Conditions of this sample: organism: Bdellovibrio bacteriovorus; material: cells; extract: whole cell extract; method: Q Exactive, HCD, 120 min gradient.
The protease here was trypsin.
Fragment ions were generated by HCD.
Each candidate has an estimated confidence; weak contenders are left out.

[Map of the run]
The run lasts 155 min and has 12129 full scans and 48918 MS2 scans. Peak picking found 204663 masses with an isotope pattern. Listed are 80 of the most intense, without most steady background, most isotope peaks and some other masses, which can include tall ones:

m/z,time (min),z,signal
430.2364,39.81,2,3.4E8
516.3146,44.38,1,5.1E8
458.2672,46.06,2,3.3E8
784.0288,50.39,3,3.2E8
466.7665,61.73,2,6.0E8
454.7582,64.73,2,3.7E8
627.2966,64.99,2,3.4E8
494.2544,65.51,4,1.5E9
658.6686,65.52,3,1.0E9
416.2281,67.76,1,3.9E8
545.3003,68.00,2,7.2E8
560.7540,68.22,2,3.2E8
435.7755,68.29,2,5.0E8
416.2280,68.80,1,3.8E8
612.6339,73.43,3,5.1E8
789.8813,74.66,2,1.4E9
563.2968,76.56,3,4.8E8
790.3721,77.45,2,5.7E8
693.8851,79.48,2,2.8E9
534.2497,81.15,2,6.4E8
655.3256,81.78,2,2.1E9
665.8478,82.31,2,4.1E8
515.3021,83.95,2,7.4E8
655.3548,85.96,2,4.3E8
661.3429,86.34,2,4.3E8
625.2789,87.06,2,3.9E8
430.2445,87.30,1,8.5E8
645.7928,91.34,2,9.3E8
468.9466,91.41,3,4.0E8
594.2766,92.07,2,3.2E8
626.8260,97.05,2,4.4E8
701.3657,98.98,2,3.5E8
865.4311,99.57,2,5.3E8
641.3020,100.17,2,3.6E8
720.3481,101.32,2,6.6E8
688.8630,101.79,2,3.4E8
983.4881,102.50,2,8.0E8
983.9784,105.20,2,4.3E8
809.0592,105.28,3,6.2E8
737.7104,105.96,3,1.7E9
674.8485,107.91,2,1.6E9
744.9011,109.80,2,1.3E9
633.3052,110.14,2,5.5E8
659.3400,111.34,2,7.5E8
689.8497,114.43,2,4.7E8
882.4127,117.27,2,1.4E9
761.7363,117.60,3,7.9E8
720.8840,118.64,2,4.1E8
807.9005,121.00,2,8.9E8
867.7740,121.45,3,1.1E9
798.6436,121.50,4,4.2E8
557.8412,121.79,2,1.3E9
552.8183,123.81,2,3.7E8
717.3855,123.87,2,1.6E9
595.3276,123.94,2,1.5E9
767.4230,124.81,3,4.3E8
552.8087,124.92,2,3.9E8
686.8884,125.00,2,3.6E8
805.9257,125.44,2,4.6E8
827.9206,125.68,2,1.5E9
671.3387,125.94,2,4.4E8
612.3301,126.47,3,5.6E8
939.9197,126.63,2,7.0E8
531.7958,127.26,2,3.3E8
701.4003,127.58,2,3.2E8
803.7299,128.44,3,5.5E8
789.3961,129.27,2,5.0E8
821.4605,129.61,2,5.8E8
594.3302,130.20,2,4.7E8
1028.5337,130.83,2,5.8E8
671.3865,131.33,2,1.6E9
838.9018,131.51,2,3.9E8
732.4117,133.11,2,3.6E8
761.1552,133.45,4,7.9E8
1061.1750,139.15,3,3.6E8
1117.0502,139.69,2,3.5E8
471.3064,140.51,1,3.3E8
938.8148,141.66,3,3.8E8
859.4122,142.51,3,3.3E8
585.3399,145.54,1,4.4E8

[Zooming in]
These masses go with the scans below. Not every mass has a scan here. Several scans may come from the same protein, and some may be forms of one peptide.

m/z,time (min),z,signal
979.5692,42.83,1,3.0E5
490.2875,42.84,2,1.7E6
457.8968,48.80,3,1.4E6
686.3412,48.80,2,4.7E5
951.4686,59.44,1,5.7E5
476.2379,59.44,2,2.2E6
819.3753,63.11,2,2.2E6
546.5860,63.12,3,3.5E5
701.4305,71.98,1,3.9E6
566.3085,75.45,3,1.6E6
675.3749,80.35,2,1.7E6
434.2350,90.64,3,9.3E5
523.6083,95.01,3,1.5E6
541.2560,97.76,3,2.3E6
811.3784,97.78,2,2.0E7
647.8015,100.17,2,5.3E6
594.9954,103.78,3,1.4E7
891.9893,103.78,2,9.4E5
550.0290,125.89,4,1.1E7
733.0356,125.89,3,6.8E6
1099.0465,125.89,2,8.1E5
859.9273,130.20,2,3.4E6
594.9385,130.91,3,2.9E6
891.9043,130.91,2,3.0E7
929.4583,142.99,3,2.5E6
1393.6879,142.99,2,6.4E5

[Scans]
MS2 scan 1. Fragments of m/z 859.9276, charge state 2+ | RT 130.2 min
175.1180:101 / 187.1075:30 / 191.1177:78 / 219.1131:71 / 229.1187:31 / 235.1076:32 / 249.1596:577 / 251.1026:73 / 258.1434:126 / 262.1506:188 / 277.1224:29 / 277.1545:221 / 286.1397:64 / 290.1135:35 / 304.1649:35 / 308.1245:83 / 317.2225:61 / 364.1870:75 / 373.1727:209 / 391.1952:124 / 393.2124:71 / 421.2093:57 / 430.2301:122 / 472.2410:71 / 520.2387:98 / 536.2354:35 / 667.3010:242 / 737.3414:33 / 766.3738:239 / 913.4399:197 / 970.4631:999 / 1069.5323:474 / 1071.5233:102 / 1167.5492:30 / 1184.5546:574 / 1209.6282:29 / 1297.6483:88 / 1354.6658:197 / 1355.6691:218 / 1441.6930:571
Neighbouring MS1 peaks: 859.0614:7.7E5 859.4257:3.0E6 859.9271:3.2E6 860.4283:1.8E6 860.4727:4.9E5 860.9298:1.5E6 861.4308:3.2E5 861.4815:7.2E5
What each peak is: 175.12 = y1 +R, 262.15 = y2 +S, 391.20 = y3 +E, 520.24 = y4 +E, 667.30 = y5 +F, 766.37 = y6 +V, 913.44 = y7 +F, 970.46 = y8 +G, 1069.53 = y9 +V, 1184.55 = y10 +D, 1297.65 = y11 +L, 1354.67 = y12 +G, 1441.69 = y13 +S, 277.15 = b2 +IY, 364.19 = b3 +S, 421.21 = b4 +G, 1167.55 = y10-NH3, 249.16 = a2, 393.21 = a4, 229.12 = internal LD, 251.10 = internal YS, 258.14 = internal SGL, 286.14 = internal GLD, 290.11 = internal YSG-H2O, 304.16 = internal VGF, 308.12 = internal YSG, 373.17 = internal SGLD, 1355.67 = y12 13C
Best candidate: IYSGLDVGFVFEESR via the M+1 peak, 99%

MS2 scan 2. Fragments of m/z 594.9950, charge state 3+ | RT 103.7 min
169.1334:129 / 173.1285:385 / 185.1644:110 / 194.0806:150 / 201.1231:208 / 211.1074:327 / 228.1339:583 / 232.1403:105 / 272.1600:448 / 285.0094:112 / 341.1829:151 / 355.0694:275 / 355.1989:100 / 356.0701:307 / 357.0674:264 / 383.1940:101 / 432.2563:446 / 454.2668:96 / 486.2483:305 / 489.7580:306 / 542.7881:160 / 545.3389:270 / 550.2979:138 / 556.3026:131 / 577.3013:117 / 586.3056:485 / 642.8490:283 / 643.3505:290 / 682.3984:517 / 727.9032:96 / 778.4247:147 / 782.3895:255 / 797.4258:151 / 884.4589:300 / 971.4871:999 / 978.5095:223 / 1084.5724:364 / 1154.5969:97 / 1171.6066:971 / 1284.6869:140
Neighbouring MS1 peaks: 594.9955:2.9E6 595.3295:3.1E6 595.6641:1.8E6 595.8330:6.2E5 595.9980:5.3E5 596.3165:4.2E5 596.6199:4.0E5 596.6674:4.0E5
What each peak is: 232.14 = y2 +GR, 432.26 = y4 +SL, 545.34 = y5 +I, 682.40 = y6 +H, 797.43 = y7 +D, 884.46 = y8 +S, 971.49 = y9 +S, 486.25 = y9^2, 1084.57 = y10 +I, 542.79 = y10^2, 1171.61 = y11 +S, 586.31 = y11^2, 1284.69 = y12 +I, 642.85 = y12^2, 727.90 = y14^2 +GL, 778.42 = y15^2 +T, 228.13 = b2 +VQ, 577.30 = y11-H2O^2, 211.11 = b2-NH3, 173.13 = internal IS-CO, 201.12 = internal IS, 272.16 = internal TGL, 643.35 = y12^2 13C
Best candidate: VQTGLISISSDHISLGR, 99%

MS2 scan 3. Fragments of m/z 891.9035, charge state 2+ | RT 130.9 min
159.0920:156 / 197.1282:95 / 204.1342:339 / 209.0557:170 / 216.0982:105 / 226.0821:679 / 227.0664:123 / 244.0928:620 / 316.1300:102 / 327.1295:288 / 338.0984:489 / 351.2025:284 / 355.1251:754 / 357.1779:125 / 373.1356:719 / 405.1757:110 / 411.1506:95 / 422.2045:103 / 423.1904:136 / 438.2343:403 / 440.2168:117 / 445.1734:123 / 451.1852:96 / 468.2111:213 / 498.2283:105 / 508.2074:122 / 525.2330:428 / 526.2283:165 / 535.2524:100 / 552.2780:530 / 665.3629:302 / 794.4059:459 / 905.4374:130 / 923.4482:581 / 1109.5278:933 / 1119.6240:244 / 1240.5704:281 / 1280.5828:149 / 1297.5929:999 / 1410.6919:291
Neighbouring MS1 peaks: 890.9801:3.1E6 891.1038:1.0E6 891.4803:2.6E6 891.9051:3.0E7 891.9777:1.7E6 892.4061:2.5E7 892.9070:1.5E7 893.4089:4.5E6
What each peak is: 204.13 = y2 +GK, 351.20 = y3 +F, 438.23 = y4 +S, 552.28 = y5 +N, 665.36 = y6 +L, 794.41 = y7 +E, 923.45 = y8 +E, 1109.53 = y9 +W, 1240.57 = y10 +M, 1297.59 = y11 +G, 244.09 = b2 +EN, 373.14 = b3 +E, 535.25 = y5-NH3, 905.44 = y8-H2O, 226.08 = b2-H2O, 227.07 = b2-NH3, 355.13 = b3-H2O, 468.21 = b4-H2O, 525.23 = b5-H2O, 216.10 = a2, 316.13 = internal WE, 357.18 = internal NEL, 445.17 = internal WEE, 159.09 = imm. W
Best candidate: ENELGMWEELNSFGK, 99%

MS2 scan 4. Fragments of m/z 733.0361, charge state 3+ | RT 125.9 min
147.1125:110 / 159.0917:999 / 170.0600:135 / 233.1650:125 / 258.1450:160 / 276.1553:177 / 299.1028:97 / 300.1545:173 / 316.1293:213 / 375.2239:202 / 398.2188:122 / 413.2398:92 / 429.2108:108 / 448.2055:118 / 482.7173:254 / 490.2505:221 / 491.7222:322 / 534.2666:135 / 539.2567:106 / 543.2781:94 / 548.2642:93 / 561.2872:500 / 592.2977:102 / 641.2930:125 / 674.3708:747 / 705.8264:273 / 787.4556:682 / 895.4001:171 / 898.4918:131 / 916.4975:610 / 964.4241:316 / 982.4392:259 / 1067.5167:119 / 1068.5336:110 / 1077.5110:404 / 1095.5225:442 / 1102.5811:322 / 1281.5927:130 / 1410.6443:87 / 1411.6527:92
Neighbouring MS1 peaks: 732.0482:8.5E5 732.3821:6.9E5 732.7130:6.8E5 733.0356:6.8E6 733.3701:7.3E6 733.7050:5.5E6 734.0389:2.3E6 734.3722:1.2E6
What each peak is: 147.11 = y1 +K, 276.16 = y2 +E, 375.22 = y3 +V, 490.25 = y4 +D, 561.29 = y5 +A, 674.37 = y6 +L, 787.46 = y7 +I, 916.50 = y8 +E, 1102.58 = y9 +W, 398.22 = b3 +FLH, 592.30 = b5 +GH, 895.40 = b8 +STD, 448.21 = b8^2, 982.44 = b9 +S, 491.72 = b9^2, 1095.52 = b10 +L, 548.26 = b10^2, 1281.59 = b11 +W, 1410.64 = b12 +E, 705.83 = b12^2, 258.15 = y2-H2O, 543.28 = y5-H2O, 898.49 = y8-H2O, 964.42 = b9-H2O, 482.72 = b9-H2O^2, 1077.51 = b10-H2O, 539.26 = b10-H2O^2, 233.17 = a2, 300.15 = internal LAD, 316.13 = internal WE, 413.24 = internal ILAD, 429.21 = internal LWE, 159.09 = imm. W, 1411.65 = b12 13C
Best candidate: FLHGHSTDSLWEILADVEK, 99%

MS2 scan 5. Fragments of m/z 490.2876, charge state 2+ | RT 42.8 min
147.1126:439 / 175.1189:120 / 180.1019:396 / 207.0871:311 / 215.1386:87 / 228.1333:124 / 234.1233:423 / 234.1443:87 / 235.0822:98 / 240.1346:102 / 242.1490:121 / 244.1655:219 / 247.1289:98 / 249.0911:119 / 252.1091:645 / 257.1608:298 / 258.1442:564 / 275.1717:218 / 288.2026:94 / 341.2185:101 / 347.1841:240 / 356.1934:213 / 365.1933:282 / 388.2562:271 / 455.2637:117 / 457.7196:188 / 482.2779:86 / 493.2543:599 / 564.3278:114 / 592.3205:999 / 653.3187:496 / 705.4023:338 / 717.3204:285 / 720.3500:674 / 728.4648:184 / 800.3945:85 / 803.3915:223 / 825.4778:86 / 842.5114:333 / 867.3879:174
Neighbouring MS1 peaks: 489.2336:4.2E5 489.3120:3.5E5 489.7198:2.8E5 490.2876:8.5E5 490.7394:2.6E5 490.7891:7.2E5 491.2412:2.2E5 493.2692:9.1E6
What each peak is: 147.11 = y1 +K, 275.17 = y2 +Q, 388.26 = y3 +L, 244.17 = y4^2 +V, 728.46 = y6 +IQ, 842.51 = y7 +N, 252.11 = b2 +HN, 365.19 = b3 +I, 493.25 = b4 +Q, 247.13 = b4^2, 592.32 = b5 +V, 705.40 = b6 +L, 257.16 = y2-H2O, 258.14 = y2-NH3, 825.48 = y7-NH3, 235.08 = b2-NH3, 347.18 = b3-H2O, 564.33 = a5, 228.13 = internal NI, 242.15 = internal IQ, 341.22 = internal IQV, 356.19 = internal NIQ, 455.26 = internal NIQV
Best candidate: HNIQVLQK, 99%

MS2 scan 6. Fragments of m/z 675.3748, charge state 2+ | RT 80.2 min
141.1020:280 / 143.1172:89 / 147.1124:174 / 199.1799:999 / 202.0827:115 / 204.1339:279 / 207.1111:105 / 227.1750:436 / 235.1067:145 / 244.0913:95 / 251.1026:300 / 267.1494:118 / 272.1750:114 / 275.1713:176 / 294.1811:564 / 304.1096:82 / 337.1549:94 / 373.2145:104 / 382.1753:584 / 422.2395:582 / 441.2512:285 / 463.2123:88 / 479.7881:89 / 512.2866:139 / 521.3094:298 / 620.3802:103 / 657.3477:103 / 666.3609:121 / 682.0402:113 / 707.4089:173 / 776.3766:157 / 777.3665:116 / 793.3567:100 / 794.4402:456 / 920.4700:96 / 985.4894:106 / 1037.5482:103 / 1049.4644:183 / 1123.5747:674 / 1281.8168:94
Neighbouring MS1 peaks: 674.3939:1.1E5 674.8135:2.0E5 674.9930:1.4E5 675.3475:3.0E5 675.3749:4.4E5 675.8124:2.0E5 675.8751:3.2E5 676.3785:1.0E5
What each peak is: 147.11 = y1 +K, 204.13 = y2 +G, 275.17 = y3 +A, 422.24 = y4 +F, 521.31 = y5 +V, 620.38 = y6 +V, 707.41 = y7 +S, 794.44 = y8 +S, 1123.57 = y11 +SNQ, 227.18 = b2 +IL, 199.18 = a2, 202.08 = internal SN
Best candidate: ILSNQSSVVFAGK, 99%

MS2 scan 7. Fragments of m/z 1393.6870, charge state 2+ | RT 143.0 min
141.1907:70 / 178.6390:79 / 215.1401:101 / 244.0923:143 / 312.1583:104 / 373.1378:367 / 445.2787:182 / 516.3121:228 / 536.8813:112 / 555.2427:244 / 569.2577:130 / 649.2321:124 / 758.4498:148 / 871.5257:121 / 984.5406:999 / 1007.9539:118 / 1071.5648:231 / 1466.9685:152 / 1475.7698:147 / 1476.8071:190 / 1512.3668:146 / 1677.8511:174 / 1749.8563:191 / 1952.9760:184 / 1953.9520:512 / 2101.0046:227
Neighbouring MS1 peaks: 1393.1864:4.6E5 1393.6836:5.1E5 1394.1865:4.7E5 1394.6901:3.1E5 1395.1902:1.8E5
What each peak is: 445.28 = y4, 516.31 = y5 +A, 758.45 = y7 +EL, 984.54 = y9 +PE, 1071.56 = y10 +S, 1475.77 = y14, 1677.85 = y16 +SD, 1952.98 = y19 +GFA, 244.09 = b2 +DQ, 373.14 = b3 +E, 555.24 = b5-H2O, 215.14 = internal TL
Best candidate: DQEVTLFGFASDGSFLSPEELAVQAK via the M+1 peak, 90%

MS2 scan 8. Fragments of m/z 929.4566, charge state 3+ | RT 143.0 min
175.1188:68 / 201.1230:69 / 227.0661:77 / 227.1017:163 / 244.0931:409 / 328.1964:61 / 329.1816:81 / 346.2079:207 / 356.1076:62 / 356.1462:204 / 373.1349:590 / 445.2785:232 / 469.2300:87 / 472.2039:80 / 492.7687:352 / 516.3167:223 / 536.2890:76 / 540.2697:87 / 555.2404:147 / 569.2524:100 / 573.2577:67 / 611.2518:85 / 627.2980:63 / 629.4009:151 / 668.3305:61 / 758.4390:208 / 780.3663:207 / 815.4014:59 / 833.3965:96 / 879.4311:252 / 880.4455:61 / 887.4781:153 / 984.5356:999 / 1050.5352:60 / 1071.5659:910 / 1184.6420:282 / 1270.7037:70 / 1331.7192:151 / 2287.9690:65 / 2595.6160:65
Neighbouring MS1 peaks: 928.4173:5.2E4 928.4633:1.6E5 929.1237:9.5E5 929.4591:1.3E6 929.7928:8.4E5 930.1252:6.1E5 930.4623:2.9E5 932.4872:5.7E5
What each peak is: 346.21 = y3 +QAK, 445.28 = y4 +V, 516.32 = y5 +A, 629.40 = y6 +L, 758.44 = y7 +E, 887.48 = y8 +E, 984.54 = y9 +P, 492.77 = y9^2, 1071.57 = y10 +S, 536.29 = y10^2, 1184.64 = y11 +L, 1331.72 = y12 +F, 1050.54 = y20^2, 244.09 = b2 +DQ, 373.13 = b3 +E, 472.20 = b4 +V, 573.26 = b5 +T, 833.40 = b7 +LF, 201.12 = y2-NH3, 328.20 = y3-H2O, 329.18 = y3-NH3, 227.07 = b2-NH3, 356.11 = b3-NH3, 555.24 = b5-H2O, 668.33 = b6-H2O, 815.40 = b7-H2O, 227.10 = internal PE, 356.15 = internal PEE, 469.23 = internal PEEL, 540.27 = internal PEELA
Best candidate: DQEVTLFGFASDGSFLSPEELAVQAK via the M+1 peak, 99%

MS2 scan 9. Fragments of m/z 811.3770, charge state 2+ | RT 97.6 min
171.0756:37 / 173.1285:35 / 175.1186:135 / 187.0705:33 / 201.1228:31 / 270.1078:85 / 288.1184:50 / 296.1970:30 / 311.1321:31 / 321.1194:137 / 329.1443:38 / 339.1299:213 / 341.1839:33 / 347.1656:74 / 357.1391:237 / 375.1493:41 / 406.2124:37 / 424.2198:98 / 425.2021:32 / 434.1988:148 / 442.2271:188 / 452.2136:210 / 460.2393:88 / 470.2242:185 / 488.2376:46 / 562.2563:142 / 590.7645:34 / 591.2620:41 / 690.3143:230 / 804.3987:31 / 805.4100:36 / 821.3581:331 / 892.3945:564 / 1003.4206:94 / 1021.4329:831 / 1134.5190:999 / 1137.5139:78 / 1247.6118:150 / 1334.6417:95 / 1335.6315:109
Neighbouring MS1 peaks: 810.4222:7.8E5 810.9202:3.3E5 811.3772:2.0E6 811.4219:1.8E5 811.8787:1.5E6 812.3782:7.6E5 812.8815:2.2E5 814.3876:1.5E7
What each peak is: 175.12 = y1 +R, 347.17 = y3 +GD, 434.20 = y4 +S, 562.26 = y5 +Q, 690.31 = y6 +Q, 821.36 = y7 +M, 892.39 = y8 +A, 1021.43 = y9 +E, 1134.52 = y10 +I, 1247.61 = y11 +I, 1334.64 = y12 +S, 187.07 = b2 +EG, 288.12 = b3 +T, 375.15 = b4 +S, 488.24 = b5 +I, 1003.42 = y9-H2O, 270.11 = b3-H2O, 357.14 = b4-H2O, 470.22 = b5-H2O, 460.24 = a5, 173.13 = internal SI-CO, 201.12 = internal SI
Best candidate: EGTSIIEAMQQSGDR, 99%

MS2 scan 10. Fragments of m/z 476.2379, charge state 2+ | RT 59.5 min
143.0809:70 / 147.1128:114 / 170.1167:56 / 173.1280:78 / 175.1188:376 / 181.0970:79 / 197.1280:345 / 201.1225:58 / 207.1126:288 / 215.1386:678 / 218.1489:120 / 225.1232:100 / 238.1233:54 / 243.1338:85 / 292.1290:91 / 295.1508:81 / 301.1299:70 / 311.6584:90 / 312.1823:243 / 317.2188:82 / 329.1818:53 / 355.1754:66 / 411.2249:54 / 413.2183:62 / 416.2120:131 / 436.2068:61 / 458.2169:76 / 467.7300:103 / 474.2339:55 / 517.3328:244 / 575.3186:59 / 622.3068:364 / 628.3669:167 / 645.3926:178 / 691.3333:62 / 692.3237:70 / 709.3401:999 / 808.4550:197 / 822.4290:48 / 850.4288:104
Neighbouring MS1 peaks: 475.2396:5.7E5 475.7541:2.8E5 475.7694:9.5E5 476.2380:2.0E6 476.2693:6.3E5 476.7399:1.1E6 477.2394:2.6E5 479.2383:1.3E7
What each peak is: 175.12 = y1 +R, 312.18 = y2 +H, 622.31 = y4 +FY, 311.66 = y4^2, 709.34 = y5 +S, 355.18 = y5^2, 822.43 = y6 +L, 243.13 = b2 +EL, 295.15 = y2-NH3, 458.22 = y3-NH3, 691.33 = y5-H2O, 692.32 = y5-NH3, 225.12 = b2-H2O, 215.14 = a2, 467.73 = precursor-NH3^2, 173.13 = internal LS-CO, 201.12 = internal LS, 301.13 = internal YH
Best candidate: ELSFYHR, 98%

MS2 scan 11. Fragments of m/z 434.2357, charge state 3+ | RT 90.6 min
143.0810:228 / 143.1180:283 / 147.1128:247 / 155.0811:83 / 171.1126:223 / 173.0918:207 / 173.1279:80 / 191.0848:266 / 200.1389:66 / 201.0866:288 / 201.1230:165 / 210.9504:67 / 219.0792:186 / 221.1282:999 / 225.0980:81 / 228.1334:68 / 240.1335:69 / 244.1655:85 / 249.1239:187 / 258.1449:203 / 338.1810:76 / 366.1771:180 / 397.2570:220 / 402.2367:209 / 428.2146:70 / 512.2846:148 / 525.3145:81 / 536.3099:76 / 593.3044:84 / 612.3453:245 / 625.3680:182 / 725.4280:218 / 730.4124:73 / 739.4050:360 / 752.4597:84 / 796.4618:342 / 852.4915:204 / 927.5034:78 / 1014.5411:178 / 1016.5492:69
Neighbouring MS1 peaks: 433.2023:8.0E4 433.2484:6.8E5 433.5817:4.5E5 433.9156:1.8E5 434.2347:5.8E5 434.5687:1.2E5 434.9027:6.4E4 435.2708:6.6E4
What each peak is: 147.11 = y1 +K, 397.26 = y3 +HL, 512.28 = y4 +D, 625.37 = y5 +L, 739.41 = y6 +N, 852.49 = y7 +I, 249.12 = b2 +TF, 221.13 = a2, 366.18 = internal LDH, 428.21 = internal AEIN
Best candidate: TFAEINLDHLK, 99%

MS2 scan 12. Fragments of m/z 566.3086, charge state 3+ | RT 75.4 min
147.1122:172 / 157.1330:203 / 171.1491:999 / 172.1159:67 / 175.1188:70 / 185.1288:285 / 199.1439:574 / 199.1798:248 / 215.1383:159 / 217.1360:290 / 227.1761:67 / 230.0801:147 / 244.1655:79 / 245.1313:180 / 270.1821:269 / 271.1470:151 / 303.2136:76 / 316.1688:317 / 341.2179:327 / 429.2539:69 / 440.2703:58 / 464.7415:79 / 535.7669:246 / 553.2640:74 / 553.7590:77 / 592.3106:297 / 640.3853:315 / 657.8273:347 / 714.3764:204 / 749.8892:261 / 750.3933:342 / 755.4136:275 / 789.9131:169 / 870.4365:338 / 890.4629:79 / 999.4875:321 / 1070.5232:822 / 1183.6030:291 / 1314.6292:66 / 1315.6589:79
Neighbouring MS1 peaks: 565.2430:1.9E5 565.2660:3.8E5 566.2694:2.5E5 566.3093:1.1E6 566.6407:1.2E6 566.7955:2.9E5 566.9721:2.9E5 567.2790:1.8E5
What each peak is: 147.11 = y1 +K, 303.21 = y2 +R, 440.27 = y3 +H, 640.39 = y5 +SI, 755.41 = y6 +D, 870.44 = y7 +D, 999.49 = y8 +E, 1070.52 = y9 +A, 535.77 = y9^2, 1183.60 = y10 +L, 592.31 = y10^2, 1314.63 = y11 +M, 657.83 = y11^2, 714.38 = y12^2 +L, 749.89 = y13^2 +A, 199.14 = b2 +VV, 270.18 = b3 +A, 171.15 = a2, 157.13 = internal AL-CO, 185.13 = internal AL, 217.14 = internal LM-CO, 245.13 = internal LM, 316.17 = internal ALM, 429.25 = internal ALML, 750.39 = y13^2 13C
Best candidate: VVALMLAEDDSIHRK, 99%

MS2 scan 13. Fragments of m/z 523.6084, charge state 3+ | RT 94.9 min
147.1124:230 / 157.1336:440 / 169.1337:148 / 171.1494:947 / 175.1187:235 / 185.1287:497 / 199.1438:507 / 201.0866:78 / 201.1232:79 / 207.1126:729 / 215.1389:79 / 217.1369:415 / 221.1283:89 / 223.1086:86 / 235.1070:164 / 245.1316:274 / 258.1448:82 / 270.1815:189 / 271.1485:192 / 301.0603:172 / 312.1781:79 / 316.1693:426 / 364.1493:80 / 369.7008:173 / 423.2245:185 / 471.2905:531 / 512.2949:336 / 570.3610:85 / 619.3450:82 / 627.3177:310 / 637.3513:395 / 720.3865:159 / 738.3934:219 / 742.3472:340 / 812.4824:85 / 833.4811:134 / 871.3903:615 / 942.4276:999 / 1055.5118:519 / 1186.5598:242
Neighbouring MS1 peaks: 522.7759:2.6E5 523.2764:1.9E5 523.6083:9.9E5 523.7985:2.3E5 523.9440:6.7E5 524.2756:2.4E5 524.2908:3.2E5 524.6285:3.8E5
Against scan 12, this peptide measures about 128.10 Da lighter. Shared peaks include that scan's b2 and b3. Moved by the same mass: scan 12's y2 to 175.12 (y1 here), y3 to 312.18 (y2 here), y5 to 512.29 (y4 here), y6 to 627.32 (y5 here), y7 to 742.35 (y6 here).
What each peak is: 175.12 = y1 +R, 312.18 = y2 +H, 512.29 = y4 +SI, 627.32 = y5 +D, 742.35 = y6 +D, 871.39 = y7 +E, 942.43 = y8 +A, 1055.51 = y9 +L, 1186.56 = y10 +M, 199.14 = b2 +VV, 270.18 = b3 +A, 171.15 = a2, 157.13 = internal AL-CO, 185.13 = internal AL, 201.09 = internal AE, 201.12 = internal SI, 217.14 = internal LM-CO, 245.13 = internal LM, 316.17 = internal ALM
Best candidate: VVALMLAEDDSIHR, 99%
Likely interfering peptide: KPHLFDPVLTFEK/3 at m/z 524.29, with 147.11 = y1, 423.22 = y3, 637.35 = y5, 738.39 = b6, 833.48 = y7

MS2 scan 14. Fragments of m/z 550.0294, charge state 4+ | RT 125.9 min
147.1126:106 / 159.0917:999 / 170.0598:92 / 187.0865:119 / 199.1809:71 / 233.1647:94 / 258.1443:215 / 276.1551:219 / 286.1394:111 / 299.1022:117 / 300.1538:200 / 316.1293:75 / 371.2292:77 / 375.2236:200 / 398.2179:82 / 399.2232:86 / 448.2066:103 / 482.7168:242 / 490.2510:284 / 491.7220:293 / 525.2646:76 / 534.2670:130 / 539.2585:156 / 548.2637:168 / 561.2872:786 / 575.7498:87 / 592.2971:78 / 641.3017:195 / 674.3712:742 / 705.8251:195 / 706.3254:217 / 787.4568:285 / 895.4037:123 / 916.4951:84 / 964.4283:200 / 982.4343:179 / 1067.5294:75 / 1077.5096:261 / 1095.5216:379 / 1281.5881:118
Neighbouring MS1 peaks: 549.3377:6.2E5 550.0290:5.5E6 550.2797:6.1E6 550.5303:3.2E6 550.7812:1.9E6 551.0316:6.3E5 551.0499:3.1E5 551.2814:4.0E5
The same neutral mass as scan 4, at another charge and at about the same time. Shared peaks include that scan's y1, y2, y3, y4, y5, y6, y7 and y8.
What each peak is: 147.11 = y1 +K, 276.16 = y2 +E, 375.22 = y3 +V, 490.25 = y4 +D, 561.29 = y5 +A, 674.37 = y6 +L, 787.46 = y7 +I, 916.50 = y8 +E, 398.22 = b3 +FLH, 592.30 = b5 +GH, 895.40 = b8 +STD, 448.21 = b8^2, 982.43 = b9 +S, 491.72 = b9^2, 1095.52 = b10 +L, 548.26 = b10^2, 1281.59 = b11 +W, 641.30 = b11^2, 705.83 = b12^2 +E, 258.14 = y2-H2O, 964.43 = b9-H2O, 482.72 = b9-H2O^2, 1077.51 = b10-H2O, 539.26 = b10-H2O^2, 233.16 = a2, 1067.53 = a10, 286.14 = internal ADV, 300.15 = internal LAD, 316.13 = internal WE, 399.22 = internal LADV, 159.09 = imm. W, 706.33 = b12^2 13C
Best candidate: FLHGHSTDSLWEILADVEK, 99%

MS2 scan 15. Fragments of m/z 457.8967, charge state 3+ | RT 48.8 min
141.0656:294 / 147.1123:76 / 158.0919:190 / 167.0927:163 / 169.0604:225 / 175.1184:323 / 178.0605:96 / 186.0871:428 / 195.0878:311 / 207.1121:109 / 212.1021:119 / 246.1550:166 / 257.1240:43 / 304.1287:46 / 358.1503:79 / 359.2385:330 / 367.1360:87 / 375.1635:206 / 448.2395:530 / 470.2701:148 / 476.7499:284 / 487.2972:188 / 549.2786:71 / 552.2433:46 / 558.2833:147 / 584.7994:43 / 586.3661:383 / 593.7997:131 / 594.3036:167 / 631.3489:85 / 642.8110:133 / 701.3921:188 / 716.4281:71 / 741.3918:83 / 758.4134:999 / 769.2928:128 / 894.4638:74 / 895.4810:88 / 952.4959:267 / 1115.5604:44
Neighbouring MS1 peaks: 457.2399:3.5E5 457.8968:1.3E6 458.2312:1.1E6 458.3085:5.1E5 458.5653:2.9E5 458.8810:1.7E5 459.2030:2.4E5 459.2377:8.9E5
What each peak is: 175.12 = y1 +R, 246.16 = y2 +A, 359.24 = y3 +L, 487.30 = y4 +Q, 586.37 = y5 +V, 701.39 = y6 +D, 758.41 = y7 +G, 448.24 = y8^2 +H, 952.50 = y9 +G, 476.75 = y9^2, 1115.56 = y10 +Y, 558.28 = y10^2, 593.80 = y11^2 +A, 186.09 = b2 +AN, 257.12 = b3 +A, 470.27 = y4-NH3, 741.39 = y7-NH3, 549.28 = y10-H2O^2, 584.80 = y11-H2O^2, 169.06 = b2-NH3, 769.29 = b8-NH3, 158.09 = a2, 167.09 = internal GH-CO, 195.09 = internal GH, 358.15 = internal YGH, 367.14 = internal GHGD, 594.30 = y11^2 13C
Best candidate: ANAYGHGDVQLAR, 99%

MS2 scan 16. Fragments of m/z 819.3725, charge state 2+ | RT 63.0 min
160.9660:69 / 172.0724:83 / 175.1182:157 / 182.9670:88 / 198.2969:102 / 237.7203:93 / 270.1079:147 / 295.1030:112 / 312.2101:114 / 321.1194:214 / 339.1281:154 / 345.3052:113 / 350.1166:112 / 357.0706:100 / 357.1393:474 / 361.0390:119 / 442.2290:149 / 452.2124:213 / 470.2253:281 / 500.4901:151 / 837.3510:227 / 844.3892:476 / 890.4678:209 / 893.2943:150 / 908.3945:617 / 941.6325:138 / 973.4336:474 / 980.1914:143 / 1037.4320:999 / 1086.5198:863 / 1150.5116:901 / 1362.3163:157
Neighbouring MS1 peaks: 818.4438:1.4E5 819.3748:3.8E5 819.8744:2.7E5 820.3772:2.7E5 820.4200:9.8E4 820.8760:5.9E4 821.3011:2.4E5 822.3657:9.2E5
Relative to scan 9, this peptide measures about 15.99 Da heavier. The peaks in common include that scan's y1. Moved by the same mass: scan 9's y7 to 837.35, y8 to 908.39, y9 to 1037.43, y10 to 1150.51.
What each peak is: 175.12 = y1 +R, 837.35 = y7, 908.39 = y8 +A, 1037.43 = y9 +E, 1150.51 = y10 +I, 844.39 = y8-CH4SO, 973.43 = y9-CH4SO, 1086.52 = y10-CH4SO, 270.11 = b3-H2O, 357.14 = b4-H2O, 470.23 = b5-H2O
Best candidate: EGTSIIEAM(+15.99)QQSGDR, 90%

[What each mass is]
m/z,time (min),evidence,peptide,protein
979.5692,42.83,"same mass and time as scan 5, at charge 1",HNIQVLQK,alr
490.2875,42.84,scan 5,HNIQVLQK,alr
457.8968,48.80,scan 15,ANAYGHGDVQLAR,alr
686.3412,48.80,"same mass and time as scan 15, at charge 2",ANAYGHGDVQLAR,alr
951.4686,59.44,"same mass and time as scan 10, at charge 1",ELSFYHR,Uncharacterized protein (Q6MJU6)
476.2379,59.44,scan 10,ELSFYHR,Uncharacterized protein (Q6MJU6)
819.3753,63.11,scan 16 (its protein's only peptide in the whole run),EGTSIIEAM(+15.99)QQSGDR,NADH dehydrogenase subunit (A0A1Z3N5N0) (rests on one peptide)
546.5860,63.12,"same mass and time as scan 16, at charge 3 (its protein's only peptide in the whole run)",EGTSIIEAM(+15.99)QQSGDR,NADH dehydrogenase subunit (A0A1Z3N5N0) (rests on one peptide)
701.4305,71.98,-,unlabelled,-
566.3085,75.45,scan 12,VVALMLAEDDSIHRK,Uncharacterized protein (Q6MJU6)
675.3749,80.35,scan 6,ILSNQSSVVFAGK,alr
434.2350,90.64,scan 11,TFAEINLDHLK,alr
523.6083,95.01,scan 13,VVALMLAEDDSIHR,Uncharacterized protein (Q6MJU6)
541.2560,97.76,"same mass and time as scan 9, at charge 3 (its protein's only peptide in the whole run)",EGTSIIEAMQQSGDR,NADH dehydrogenase subunit (A0A1Z3N5N0) (rests on one peptide)
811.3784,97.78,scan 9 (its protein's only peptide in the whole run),EGTSIIEAMQQSGDR,NADH dehydrogenase subunit (A0A1Z3N5N0) (rests on one peptide)
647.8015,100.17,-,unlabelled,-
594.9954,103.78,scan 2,VQTGLISISSDHISLGR,Uncharacterized protein (Q6MJU6)
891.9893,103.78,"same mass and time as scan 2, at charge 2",VQTGLISISSDHISLGR,Uncharacterized protein (Q6MJU6)
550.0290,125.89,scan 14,FLHGHSTDSLWEILADVEK,Uncharacterized protein (Q6MJU6)
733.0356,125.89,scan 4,FLHGHSTDSLWEILADVEK,Uncharacterized protein (Q6MJU6)
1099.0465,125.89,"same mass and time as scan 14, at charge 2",FLHGHSTDSLWEILADVEK,Uncharacterized protein (Q6MJU6)
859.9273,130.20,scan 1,IYSGLDVGFVFEESR via the M+1 peak,alr
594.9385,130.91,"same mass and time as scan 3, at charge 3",ENELGMWEELNSFGK,Uncharacterized protein (Q6MJU6)
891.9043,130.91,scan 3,ENELGMWEELNSFGK,Uncharacterized protein (Q6MJU6)
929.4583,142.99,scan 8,DQEVTLFGFASDGSFLSPEELAVQAK via the M+1 peak,alr
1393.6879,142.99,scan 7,DQEVTLFGFASDGSFLSPEELAVQAK via the M+1 peak,alr

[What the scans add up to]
- Scans 1, 5, 6, 7, 8, 11 and 15: 6 peptides of Alanine racemase (alr, Q6MIN0). These scans cover residues 7-25, 39-51, 300-312, 343-368 and 385-399 of its 402 residues.
- Scans 2, 3, 4, 10, 12, 13 and 14: 6 peptides of Uncharacterized protein (Bd2672, Q6MJU6). These scans cover residues 16-30, 55-73, 97-120 and 126-140 of its 198 residues.